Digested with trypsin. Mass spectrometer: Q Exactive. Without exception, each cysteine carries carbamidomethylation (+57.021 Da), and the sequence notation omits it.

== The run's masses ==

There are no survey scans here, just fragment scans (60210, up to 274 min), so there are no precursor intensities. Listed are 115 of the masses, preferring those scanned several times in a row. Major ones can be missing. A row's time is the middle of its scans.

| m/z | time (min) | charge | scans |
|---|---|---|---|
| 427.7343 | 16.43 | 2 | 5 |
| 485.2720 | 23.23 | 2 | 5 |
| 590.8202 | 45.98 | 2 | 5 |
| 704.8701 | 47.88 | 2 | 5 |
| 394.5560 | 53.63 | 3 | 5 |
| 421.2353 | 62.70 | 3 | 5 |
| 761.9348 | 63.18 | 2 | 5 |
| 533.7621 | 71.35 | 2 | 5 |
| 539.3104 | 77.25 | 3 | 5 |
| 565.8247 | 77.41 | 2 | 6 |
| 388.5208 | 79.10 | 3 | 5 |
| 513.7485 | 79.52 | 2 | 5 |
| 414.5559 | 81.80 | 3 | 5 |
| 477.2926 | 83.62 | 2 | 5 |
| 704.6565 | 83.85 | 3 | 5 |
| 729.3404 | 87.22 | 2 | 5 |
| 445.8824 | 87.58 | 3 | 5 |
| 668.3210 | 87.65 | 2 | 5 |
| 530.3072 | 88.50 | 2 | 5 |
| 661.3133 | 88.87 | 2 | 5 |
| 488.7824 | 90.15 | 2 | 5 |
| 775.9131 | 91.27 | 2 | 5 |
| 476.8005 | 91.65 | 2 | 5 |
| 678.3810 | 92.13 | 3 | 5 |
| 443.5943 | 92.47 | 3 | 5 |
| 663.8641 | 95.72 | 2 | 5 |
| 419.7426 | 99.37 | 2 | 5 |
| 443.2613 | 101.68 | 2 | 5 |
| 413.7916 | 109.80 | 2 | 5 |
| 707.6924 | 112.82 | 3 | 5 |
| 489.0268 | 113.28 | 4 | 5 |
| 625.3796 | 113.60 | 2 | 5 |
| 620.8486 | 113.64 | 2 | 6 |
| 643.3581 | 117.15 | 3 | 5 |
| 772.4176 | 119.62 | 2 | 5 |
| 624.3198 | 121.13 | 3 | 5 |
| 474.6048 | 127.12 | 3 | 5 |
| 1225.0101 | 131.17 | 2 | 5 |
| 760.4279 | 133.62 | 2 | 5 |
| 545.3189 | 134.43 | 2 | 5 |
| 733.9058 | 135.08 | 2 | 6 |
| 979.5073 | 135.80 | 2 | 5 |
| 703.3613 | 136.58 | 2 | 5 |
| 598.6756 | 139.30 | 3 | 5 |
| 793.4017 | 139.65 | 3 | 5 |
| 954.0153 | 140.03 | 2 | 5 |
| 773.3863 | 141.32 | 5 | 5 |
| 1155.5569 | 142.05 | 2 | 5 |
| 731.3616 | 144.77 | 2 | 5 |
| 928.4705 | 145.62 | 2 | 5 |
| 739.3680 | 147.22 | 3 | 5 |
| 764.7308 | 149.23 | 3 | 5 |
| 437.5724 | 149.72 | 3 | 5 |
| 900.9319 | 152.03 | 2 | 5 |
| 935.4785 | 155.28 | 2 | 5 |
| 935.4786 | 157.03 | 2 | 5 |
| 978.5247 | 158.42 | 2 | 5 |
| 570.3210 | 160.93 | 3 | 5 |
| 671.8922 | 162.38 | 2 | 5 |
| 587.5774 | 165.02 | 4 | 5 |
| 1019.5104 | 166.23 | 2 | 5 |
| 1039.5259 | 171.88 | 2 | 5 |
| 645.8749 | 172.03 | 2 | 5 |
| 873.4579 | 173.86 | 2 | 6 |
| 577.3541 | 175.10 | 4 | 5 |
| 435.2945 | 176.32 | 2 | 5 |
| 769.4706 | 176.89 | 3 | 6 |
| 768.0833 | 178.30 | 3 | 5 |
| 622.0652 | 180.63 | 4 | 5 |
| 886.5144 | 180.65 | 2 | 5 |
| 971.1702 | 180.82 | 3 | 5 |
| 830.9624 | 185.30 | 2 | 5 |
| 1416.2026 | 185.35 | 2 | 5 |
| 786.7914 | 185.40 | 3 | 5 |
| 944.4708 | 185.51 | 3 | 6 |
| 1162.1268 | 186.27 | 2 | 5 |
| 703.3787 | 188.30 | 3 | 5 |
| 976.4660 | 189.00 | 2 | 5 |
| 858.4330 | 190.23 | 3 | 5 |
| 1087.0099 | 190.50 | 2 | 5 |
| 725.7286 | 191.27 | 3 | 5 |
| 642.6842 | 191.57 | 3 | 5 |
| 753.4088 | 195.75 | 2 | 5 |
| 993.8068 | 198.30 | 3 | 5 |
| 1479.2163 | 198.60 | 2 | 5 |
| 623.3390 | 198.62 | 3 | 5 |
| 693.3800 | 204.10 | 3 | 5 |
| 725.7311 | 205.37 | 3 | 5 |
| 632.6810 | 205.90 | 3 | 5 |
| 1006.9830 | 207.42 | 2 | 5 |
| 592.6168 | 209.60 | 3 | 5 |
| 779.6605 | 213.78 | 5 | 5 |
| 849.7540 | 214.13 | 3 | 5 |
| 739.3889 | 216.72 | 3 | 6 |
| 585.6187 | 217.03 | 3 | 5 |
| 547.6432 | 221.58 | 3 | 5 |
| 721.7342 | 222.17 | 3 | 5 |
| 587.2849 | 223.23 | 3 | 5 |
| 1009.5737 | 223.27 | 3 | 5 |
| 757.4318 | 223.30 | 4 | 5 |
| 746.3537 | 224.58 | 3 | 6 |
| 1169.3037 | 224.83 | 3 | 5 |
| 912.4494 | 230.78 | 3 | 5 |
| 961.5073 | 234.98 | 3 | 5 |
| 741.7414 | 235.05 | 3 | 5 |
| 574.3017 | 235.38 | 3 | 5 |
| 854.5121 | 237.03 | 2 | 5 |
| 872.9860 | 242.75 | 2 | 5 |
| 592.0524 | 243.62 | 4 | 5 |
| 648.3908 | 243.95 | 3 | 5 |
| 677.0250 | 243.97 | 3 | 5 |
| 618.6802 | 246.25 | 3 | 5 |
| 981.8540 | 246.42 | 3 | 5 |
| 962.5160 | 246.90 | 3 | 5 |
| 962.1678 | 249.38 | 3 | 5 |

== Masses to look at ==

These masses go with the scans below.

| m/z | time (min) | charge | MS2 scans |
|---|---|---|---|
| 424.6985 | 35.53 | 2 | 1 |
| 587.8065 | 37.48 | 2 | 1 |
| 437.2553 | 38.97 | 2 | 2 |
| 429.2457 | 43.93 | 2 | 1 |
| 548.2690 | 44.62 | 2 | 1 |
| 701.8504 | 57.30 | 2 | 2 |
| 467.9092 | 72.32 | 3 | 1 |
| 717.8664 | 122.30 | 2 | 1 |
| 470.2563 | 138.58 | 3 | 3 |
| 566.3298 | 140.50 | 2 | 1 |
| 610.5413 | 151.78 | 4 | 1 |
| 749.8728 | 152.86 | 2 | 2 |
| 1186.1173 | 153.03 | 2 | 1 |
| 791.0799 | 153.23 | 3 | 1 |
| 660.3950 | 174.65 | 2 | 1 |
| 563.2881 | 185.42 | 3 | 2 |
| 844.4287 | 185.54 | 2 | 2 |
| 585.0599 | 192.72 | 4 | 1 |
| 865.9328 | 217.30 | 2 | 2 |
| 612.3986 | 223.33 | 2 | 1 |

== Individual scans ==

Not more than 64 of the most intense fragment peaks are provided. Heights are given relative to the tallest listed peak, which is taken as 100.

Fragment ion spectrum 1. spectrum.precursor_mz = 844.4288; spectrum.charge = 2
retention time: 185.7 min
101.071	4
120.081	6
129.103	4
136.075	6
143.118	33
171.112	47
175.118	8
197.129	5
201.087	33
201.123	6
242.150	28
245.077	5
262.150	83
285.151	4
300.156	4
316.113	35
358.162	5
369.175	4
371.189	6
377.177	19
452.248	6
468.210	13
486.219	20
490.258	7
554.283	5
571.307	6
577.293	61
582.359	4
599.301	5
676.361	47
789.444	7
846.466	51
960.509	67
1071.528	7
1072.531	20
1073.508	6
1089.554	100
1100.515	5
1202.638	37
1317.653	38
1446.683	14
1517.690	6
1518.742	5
Peak labels:
ion	m/z
y1	175.118
y2	262.150
y3	377.177
y4	490.258
y5	577.293
y6	676.361
y7	789.444
y8	846.466
y9	960.509
y10	1089.554
y11	1202.638
y12	1317.653
b2	171.112
b3	242.150
b4	371.189
b5	486.219
b6	599.301
y10-NH3	1072.531
b5-H2O	468.210
a2	143.118
a6	571.307
AE internal	201.087
SL internal	201.123
ED internal	245.077
AED internal	316.113
EDI internal	358.162
Top candidate: GLAEDIENGLVSLDSR
Reliability: 99%

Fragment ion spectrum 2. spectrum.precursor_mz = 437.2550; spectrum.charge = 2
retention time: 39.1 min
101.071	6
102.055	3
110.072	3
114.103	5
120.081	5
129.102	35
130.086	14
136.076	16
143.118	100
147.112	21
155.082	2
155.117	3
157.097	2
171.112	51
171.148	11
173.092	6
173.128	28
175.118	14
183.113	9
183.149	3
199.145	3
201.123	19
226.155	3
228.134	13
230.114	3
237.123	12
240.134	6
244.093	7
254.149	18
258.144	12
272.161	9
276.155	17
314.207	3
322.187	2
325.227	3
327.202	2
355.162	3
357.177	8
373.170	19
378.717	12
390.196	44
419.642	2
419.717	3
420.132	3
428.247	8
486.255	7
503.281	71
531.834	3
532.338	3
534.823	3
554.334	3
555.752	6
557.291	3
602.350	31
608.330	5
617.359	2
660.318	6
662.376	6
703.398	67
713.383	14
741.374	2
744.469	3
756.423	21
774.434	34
Peak labels:
ion	m/z
y1	147.112
y2	276.155
y3	390.196
y4	503.281
y5	602.350
y6	703.398
y7	774.434
b2	171.112
b3	272.161
y1-H2O	129.102
y1-NH3	130.086
y2-H2O	258.144
y3-NH3	373.170
y4-NH3	486.255
y7-H2O	756.423
y7-H2O^2	378.717
b3-H2O	254.149
a2	143.118
precursor-H2O^2	428.247
AT-H2O internal	155.082
AT internal	173.092
TV-CO internal	173.128
TV-H2O internal	183.113
TV internal	201.123
LN internal	228.134
NE internal	244.093
TVL internal	314.207
VLN internal	327.202
LNE internal	357.177
Imm-E	102.055
Top candidate: VATVLNEK
Reliability: 99%

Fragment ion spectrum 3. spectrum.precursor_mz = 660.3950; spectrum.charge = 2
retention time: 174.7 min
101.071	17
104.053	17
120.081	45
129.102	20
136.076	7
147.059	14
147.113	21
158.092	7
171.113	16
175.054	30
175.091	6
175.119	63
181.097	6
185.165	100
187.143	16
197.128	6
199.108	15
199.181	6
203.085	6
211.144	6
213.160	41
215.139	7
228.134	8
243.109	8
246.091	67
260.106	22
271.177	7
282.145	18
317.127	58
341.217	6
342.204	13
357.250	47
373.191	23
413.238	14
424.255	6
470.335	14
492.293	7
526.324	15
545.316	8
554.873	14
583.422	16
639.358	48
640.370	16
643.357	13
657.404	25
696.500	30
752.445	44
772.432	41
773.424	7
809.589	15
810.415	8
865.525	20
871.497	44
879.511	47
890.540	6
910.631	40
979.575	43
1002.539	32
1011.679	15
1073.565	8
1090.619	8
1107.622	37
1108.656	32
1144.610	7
Peak labels:
ion	m/z
y1	175.119
y4	492.293
y5	639.358
y6	752.445
y7	865.525
y8	979.575
y9	1107.622
b2	213.160
b3	341.217
y1-NH3	158.092
y9-NH3	1090.619
a2	185.165
Imm-Q	101.071
Imm-F	120.081
Top candidate: LVQNLIFFVAR
Reliability: 99%

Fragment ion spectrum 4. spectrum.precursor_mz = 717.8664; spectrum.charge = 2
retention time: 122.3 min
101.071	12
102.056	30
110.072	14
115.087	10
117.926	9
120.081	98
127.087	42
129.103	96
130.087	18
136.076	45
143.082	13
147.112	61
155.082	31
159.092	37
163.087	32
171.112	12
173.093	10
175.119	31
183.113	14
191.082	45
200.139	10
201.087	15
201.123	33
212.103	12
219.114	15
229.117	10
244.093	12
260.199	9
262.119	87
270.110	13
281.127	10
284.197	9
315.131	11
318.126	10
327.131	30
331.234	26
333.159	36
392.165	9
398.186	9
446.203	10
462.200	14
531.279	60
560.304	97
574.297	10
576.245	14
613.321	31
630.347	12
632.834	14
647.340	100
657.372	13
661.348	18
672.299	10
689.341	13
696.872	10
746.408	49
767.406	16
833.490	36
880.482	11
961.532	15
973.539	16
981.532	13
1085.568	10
Peak labels: none made
Top candidate: unidentified

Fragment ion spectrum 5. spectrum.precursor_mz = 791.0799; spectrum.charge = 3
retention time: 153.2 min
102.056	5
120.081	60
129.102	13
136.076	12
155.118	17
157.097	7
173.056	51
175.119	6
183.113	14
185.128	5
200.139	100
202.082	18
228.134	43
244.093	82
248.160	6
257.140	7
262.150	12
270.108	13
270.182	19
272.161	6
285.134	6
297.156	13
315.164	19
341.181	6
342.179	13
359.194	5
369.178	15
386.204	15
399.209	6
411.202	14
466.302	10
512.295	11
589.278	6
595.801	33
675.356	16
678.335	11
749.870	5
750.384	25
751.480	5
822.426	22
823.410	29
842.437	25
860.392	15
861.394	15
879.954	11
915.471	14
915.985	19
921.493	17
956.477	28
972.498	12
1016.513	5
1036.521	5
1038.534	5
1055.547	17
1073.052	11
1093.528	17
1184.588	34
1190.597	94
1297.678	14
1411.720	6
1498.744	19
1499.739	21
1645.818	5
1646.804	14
Peak labels:
ion	m/z
y2	248.160
y5	589.278
y7	842.437
y8	956.477
y9	1055.547
y10	1184.588
y11	1297.678
y12	1411.720
y13	1498.744
y14	1645.818
y14^2	823.410
y15^2	879.954
y16^2	915.471
b2	228.134
b3	342.179
y1-H2O	129.102
y3-H2O	359.194
b4-H2O	411.202
a2	200.139
SLA internal	272.161
INS-H2O internal	297.156
INS internal	315.164
NSLA internal	386.204
Imm-E	102.056
Imm-F	120.081
y13 M+1	1499.739
Top candidate: NINSLALFSNIEVNPRPDETK
Reliability: 99%

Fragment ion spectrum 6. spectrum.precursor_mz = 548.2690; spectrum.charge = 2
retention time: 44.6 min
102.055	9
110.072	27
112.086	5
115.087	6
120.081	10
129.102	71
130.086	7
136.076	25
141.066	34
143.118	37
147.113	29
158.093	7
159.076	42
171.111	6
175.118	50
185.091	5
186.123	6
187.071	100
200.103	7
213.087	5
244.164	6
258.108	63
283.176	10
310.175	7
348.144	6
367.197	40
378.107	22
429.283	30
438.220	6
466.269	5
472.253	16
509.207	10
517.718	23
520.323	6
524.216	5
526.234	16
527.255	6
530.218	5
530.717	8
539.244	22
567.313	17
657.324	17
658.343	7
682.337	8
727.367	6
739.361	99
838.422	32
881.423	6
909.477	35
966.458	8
Peak labels:
ion	m/z
y1	147.113
y2	310.175
y3	367.197
y4	466.269
y5	567.313
y6	682.337
y7	739.361
y8	838.422
y9	909.477
b2	187.071
b3	258.108
y1-H2O	129.102
y1-NH3	130.086
a2	159.076
AV-CO internal	143.118
AV internal	171.111
Imm-E	102.055
Imm-Y	136.076
Top candidate: GEAVGDTVGYK
Reliability: 99%

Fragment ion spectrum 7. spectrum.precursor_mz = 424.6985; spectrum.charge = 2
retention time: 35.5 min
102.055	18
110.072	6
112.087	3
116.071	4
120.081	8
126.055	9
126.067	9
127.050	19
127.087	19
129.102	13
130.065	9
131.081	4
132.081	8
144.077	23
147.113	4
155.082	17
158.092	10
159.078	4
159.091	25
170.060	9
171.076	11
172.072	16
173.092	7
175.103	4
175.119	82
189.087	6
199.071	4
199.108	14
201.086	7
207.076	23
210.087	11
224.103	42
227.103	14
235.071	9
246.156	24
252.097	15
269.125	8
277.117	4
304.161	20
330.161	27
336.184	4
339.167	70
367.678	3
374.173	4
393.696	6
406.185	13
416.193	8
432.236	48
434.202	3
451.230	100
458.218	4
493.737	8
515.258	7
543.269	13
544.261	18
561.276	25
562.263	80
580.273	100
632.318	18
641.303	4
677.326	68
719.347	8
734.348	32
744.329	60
Peak labels:
ion	m/z
y1	175.119
y2	304.161
y3	451.230
y4	580.273
y5	677.326
y5^2	339.167
y6	734.348
y6^2	367.678
b2	172.072
b3	269.125
y1-NH3	158.092
y3-NH3	434.202
y4-H2O	562.263
y5-H2O^2	330.161
b3-NH3	252.097
a2	144.077
GP-CO internal	127.087
GP internal	155.082
PE-CO internal	199.108
PE internal	227.103
EF internal	277.117
PEF internal	374.173
Imm-E	102.055
Imm-R-NH3	112.087
Imm-F	120.081
Top candidate: NGPEFER
Reliability: 99%

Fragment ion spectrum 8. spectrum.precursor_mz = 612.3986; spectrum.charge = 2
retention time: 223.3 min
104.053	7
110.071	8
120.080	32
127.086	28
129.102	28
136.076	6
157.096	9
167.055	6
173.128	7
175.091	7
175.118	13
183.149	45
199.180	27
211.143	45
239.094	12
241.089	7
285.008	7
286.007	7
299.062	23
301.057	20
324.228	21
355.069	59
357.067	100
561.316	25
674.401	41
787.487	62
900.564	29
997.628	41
Peak labels:
ion	m/z
y1	175.118
y4	561.316
y5	674.401
y6	787.487
y7	900.564
y8	997.628
b3	324.228
a2	199.180
Top candidate: LLPLIICLLR
Reliability: 98%

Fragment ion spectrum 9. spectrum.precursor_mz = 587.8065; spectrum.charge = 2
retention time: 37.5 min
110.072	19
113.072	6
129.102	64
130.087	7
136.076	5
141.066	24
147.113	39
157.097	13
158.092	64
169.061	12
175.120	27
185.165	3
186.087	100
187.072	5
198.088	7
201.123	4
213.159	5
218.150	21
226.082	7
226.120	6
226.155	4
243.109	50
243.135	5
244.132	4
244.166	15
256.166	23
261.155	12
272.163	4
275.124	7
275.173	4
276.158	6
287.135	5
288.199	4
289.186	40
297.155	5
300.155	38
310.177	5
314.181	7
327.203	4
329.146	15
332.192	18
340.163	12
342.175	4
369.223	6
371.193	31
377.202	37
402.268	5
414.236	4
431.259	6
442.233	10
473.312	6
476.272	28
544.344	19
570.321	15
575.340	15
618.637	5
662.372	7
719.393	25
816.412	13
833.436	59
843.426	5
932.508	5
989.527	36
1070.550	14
Peak labels:
ion	m/z
y1	147.113
y2	276.158
y3	377.202
y4	476.272
y5	575.340
y6	662.372
y7	719.393
y8	833.436
y9	932.508
y10	989.527
b2	186.087
b3	243.109
b4	342.175
y1-H2O	129.102
y1-NH3	130.087
y8-NH3	816.412
b2-NH3	169.061
b3-NH3	226.082
a2	158.092
a4	314.181
GV internal	157.097
VT internal	201.123
Top candidate: NAGVNGSVVTEK
Reliability: 99%

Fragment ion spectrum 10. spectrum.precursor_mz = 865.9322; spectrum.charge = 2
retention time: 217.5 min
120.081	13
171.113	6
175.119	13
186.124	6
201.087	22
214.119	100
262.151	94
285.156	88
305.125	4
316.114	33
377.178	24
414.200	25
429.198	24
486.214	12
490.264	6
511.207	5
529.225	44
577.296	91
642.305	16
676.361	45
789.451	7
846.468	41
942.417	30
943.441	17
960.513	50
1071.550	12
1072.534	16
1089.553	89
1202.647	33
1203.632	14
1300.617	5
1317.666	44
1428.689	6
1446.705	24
Relative to scan 1, the neutral mass is about 43.01 Da heavier. Recurring here: that scan's y5, y6, y7, y8, y9, y10, y11 and y12. Shifted by that mass: scan 1's b2 to 214.119, b3 to 285.156, b4 to 414.200, b5 to 529.225, b6 to 642.305.
Peak labels:
ion	m/z
y1	175.119
y2	262.151
y3	377.178
y4	490.264
y5	577.296
y6	676.361
y7	789.451
y8	846.468
y9	960.513
y10	1089.553
y11	1202.647
y12	1317.666
y13	1446.705
b2	214.119
b3	285.156
b4	414.200
b5	529.225
b6	642.305
b9	942.417
y10-H2O	1071.550
y10-NH3	1072.534
y13-H2O	1428.689
a2	186.124
GL internal	171.113
AE internal	201.087
AED internal	316.114
LAED internal	429.198
Top candidate: (+43.01)-GLAEDIENGLVSLDSR
Reliability: 90%

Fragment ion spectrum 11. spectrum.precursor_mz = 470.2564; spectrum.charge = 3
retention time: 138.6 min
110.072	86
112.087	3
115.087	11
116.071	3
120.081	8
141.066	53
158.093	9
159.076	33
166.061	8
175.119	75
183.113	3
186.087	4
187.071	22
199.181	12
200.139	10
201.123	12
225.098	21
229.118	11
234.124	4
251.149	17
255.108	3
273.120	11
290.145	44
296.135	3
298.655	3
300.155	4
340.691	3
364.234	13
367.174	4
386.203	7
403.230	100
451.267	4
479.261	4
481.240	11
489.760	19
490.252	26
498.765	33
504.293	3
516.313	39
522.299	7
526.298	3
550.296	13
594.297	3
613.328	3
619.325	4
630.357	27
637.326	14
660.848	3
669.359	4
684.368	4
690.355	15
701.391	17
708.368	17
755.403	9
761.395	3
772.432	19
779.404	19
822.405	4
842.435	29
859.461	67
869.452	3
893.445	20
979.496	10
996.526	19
Peak labels: none made
Top candidate: no reliable match

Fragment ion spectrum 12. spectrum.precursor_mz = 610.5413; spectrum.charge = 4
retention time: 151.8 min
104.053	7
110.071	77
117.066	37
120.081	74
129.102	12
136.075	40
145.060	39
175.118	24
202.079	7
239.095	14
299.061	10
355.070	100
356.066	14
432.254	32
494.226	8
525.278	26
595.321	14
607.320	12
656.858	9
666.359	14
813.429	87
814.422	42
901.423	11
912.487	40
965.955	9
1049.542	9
Peak labels:
ion	m/z
y1	175.118
y4	432.254
y5	595.321
y6	666.359
y7	813.429
y8	912.487
y9	1049.542
y9^2	525.278
y16^2	901.423
y17^2	965.955
b2	145.060
b3	202.079
a2	117.066
Imm-H	110.071
Imm-F	120.081
Imm-Y	136.075
Top candidate: SGGGIHEFADSQFGHVFAYGLSR
Reliability: 99%

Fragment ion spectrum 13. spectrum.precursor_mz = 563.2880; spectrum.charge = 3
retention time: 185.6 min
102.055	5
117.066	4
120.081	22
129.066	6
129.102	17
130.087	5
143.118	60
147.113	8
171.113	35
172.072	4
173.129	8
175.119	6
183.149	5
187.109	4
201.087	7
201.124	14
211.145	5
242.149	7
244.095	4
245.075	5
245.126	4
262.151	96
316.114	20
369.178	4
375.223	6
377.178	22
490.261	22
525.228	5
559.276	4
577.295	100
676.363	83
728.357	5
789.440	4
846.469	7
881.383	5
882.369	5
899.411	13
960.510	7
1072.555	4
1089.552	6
The same neutral mass as scan 1, at another charge and at about the same time. Recurring here: that scan's y3, y4, y5, y6, y7, y8, y9 and y10.
Peak labels:
ion	m/z
y1	175.119
y2	262.151
y3	377.178
y4	490.261
y5	577.295
y6	676.363
y7	789.440
y8	846.469
y9	960.510
y10	1089.552
b2	171.113
b3	242.149
b9	899.411
y2-NH3	245.126
a2	143.118
NG internal	172.072
SL-CO internal	173.129
VS internal	187.109
AE internal	201.087
SL internal	201.124
EN internal	244.095
ED internal	245.075
AED internal	316.114
Imm-E	102.055
Top candidate: GLAEDIENGLVSLDSR
Reliability: 99%

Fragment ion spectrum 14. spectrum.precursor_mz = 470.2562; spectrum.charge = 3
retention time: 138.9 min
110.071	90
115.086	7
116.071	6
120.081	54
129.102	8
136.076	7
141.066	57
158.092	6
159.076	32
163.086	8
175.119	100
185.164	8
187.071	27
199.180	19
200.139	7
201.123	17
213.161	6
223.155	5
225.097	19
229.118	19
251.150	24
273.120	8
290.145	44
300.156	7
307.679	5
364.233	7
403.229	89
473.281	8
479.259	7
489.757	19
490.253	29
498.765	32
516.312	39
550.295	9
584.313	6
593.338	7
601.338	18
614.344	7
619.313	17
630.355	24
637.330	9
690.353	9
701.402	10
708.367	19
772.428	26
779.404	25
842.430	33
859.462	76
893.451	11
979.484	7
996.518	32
Peak labels: none made
Top candidate: unknown

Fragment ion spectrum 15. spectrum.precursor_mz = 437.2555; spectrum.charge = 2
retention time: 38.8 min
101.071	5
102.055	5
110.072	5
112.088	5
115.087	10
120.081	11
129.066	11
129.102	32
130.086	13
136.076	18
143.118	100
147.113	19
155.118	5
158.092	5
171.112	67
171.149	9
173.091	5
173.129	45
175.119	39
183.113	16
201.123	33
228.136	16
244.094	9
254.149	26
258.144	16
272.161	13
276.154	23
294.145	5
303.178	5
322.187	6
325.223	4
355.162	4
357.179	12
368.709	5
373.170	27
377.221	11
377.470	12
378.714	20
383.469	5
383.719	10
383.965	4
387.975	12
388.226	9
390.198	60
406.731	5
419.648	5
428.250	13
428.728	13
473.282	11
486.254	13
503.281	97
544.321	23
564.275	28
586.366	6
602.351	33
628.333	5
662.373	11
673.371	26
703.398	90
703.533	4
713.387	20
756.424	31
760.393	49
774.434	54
Same precursor as scan 2 and at about the same time. The peaks in common include scan 2's b3, y1, y2, y3, y4, y5, y6 and y7.
Peak labels:
ion	m/z
y1	147.113
y2	276.154
y3	390.198
y4	503.281
y5	602.351
y6	703.398
y7	774.434
b2	171.112
b3	272.161
y1-H2O	129.102
y1-NH3	130.086
y2-H2O	258.144
y3-NH3	373.170
y4-NH3	486.254
y7-H2O	756.424
y7-H2O^2	378.714
b3-H2O	254.149
a2	143.118
precursor-H2O^2	428.250
AT internal	173.091
TV-CO internal	173.129
TV-H2O internal	183.113
TV internal	201.123
LN internal	228.136
NE internal	244.094
LNE internal	357.179
Imm-E	102.055
Top candidate: VATVLNEK
Reliability: 99%

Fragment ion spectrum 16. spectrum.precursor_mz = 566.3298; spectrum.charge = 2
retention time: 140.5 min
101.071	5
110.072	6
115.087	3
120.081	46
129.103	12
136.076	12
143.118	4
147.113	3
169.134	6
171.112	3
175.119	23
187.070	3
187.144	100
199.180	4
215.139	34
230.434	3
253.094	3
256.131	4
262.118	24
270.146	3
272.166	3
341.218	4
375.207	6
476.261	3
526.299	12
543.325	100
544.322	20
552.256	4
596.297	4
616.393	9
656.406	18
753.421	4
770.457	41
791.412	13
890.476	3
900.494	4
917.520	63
Peak labels:
ion	m/z
y1	175.119
y5	543.325
y5^2	272.166
y6	656.406
y7	770.457
y8	917.520
b2	215.139
y5-NH3	526.299
y7-NH3	753.421
y8-NH3	900.494
a2	187.144
PSA internal	256.131
FN internal	262.118
Imm-F	120.081
Top candidate: TLFNLPSAIR
Reliability: 99%

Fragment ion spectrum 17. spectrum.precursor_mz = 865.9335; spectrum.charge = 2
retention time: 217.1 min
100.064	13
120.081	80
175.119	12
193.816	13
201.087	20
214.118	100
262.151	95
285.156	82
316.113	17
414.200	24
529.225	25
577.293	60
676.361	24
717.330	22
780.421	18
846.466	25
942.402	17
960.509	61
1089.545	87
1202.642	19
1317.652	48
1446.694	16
Same precursor as scan 10 and at about the same time. Recurring here: that scan's y5, y6, y8, y9, y10, y11, y12 and y13.
Peak labels:
ion	m/z
y1	175.119
y2	262.151
y5	577.293
y6	676.361
y8	846.466
y9	960.509
y10	1089.545
y11	1202.642
y12	1317.652
y13	1446.694
b2	214.118
b3	285.156
b4	414.200
b5	529.225
b9	942.402
AE internal	201.087
AED internal	316.113
Top candidate: (+43.01)-GLAEDIENGLVSLDSR
Reliability: 85%

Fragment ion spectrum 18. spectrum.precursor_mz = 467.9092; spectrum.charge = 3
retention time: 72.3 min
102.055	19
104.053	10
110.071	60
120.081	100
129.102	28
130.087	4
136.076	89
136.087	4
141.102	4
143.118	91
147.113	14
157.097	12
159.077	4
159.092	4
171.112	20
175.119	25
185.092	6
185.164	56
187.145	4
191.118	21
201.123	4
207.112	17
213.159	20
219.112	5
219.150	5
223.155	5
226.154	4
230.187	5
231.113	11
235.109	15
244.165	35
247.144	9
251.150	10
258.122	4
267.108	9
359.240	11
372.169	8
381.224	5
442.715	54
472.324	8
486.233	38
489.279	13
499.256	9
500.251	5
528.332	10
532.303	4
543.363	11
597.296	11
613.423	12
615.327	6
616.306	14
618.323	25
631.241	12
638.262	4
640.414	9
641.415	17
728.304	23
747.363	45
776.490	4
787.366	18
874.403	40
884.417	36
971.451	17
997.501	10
Peak labels:
ion	m/z
y1	175.119
y4	489.279
y5	618.323
y6	747.363
y7	884.417
y7^2	442.715
y8	997.501
y8^2	499.256
y10^2	616.306
b2	171.112
a2	143.118
AY-CO internal	207.112
LH-CO internal	223.155
AY internal	235.109
LH internal	251.150
HE internal	267.108
Imm-E	102.055
Imm-H	110.071
Imm-Y	136.076
Top candidate: GLAYLHEESNIR
Reliability: 99%

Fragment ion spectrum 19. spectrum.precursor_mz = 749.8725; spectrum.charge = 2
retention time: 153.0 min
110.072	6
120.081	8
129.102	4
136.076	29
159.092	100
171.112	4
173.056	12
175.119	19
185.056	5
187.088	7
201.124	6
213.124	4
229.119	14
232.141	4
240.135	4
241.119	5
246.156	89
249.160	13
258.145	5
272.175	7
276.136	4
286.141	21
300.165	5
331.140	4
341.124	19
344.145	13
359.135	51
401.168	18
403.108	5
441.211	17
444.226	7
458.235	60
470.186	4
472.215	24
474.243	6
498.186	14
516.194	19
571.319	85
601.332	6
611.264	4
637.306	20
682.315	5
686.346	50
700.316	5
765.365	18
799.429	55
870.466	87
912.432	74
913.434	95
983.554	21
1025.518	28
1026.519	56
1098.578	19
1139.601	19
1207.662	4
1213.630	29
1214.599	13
Peak labels:
ion	m/z
y1	175.119
y2	246.156
y4	458.235
y5	571.319
y6	686.346
y7	799.429
y8	870.466
y9	983.554
y10	1098.578
b2	173.056
b3	286.141
b4	401.168
b5	516.194
b7	700.316
y4-NH3	441.211
b5-H2O	498.186
b6-H2O	611.264
a3	258.145
GL internal	171.112
LD-CO internal	201.124
LD internal	229.119
LDD internal	344.145
Top candidate: DGLDDLALDIPDAR
Reliability: 99%

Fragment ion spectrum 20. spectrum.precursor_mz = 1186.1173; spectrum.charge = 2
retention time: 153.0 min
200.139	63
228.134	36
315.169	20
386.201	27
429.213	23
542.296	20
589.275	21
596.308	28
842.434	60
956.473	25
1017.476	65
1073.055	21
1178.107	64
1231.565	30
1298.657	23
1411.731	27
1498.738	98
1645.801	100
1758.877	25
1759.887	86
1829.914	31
The same neutral mass as scan 5, at another charge and at about the same time. The peaks in common include that scan's b2, y5, y7, y8, y12, y13 and y14.
Peak labels:
ion	m/z
y5	589.275
y7	842.434
y8	956.473
y12	1411.731
y13	1498.738
y14	1645.801
y15	1758.877
y16	1829.914
b2	228.134
b4	429.213
b5	542.296
b6-NH3	596.308
b12-H2O	1298.657
a2	200.139
NSLA internal	386.201
Top candidate: NINSLALFSNIEVNPRPDETK
Reliability: 99%

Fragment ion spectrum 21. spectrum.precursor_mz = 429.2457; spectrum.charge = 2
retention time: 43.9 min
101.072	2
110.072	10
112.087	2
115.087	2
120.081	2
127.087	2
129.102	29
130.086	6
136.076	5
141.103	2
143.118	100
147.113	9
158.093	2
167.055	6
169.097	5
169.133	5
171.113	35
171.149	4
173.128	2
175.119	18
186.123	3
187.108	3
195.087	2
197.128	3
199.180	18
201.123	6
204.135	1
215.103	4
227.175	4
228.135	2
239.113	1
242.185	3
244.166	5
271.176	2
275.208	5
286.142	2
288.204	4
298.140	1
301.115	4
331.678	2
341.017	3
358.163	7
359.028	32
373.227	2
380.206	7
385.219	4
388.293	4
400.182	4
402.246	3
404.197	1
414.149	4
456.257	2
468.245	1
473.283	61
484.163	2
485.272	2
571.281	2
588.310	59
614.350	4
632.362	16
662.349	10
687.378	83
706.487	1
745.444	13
Peak labels:
ion	m/z
y1	175.119
y2	288.204
y3	402.246
y4	473.283
y5	588.310
y6	687.378
b2	171.113
y1-NH3	158.093
y2-NH3	271.176
y3-NH3	385.219
y4-NH3	456.257
y5-NH3	571.281
y5-NH3^2	286.142
a2	143.118
a3	242.185
VD-CO internal	187.108
VD internal	215.103
NL internal	228.135
DAN internal	301.115
VDAN internal	400.182
Imm-R-NH3	112.087
Top candidate: AVVDANLR
Reliability: 99%

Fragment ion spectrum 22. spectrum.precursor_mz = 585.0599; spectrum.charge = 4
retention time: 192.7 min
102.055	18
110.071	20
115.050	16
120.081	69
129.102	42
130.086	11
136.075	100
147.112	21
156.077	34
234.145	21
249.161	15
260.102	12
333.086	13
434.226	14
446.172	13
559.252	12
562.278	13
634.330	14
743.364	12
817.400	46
Peak labels:
ion	m/z
y1	147.112
y2	234.145
y4	434.226
y6	562.278
y9	817.400
b4	446.172
b5	559.252
b7	743.364
y1-H2O	129.102
y1-NH3	130.086
CDG internal	333.086
Imm-E	102.055
Imm-H	110.071
Top candidate: ICDGILALLDSHLVPSAGAAESK
Reliability: 90%

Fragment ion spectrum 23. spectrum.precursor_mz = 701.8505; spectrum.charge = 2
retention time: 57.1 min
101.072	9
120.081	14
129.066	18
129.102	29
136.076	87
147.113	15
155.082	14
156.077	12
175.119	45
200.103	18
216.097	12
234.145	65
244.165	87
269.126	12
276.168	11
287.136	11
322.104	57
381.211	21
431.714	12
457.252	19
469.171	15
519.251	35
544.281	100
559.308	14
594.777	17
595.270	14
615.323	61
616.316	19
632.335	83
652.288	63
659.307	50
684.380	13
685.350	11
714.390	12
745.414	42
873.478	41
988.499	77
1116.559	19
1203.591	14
Peak labels:
ion	m/z
y1	175.119
y2	276.168
y4	519.251
y5	632.335
y6	745.414
y7	873.478
y8	988.499
y9	1116.559
y10	1203.591
b2	129.066
b3	200.103
b4	287.136
b4-H2O	269.126
a2	101.072
GAS internal	216.097
Top candidate: AGASQDQILNETR
Reliability: 99%

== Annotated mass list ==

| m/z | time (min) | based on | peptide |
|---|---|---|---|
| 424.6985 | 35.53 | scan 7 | NGPEFER |
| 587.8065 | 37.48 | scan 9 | NAGVNGSVVTEK |
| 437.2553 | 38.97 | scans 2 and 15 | VATVLNEK |
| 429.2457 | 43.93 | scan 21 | AVVDANLR |
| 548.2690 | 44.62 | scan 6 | GEAVGDTVGYK |
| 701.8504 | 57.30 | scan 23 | AGASQDQILNETR |
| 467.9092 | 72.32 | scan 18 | GLAYLHEESNIR |
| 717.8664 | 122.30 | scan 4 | unassigned |
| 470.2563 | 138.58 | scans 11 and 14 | unassigned |
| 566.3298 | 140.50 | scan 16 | TLFNLPSAIR |
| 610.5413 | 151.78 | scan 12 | SGGGIHEFADSQFGHVFAYGLSR |
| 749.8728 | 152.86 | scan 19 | DGLDDLALDIPDAR |
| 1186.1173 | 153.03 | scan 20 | NINSLALFSNIEVNPRPDETK |
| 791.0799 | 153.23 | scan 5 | NINSLALFSNIEVNPRPDETK |
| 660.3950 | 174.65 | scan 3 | LVQNLIFFVAR |
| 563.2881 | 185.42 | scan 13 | GLAEDIENGLVSLDSR |
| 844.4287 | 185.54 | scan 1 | GLAEDIENGLVSLDSR |
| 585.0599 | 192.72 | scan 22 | ICDGILALLDSHLVPSAGAAESK |
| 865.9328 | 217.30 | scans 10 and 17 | (+43.01)-GLAEDIENGLVSLDSR |
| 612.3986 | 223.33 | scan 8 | LLPLIICLLR |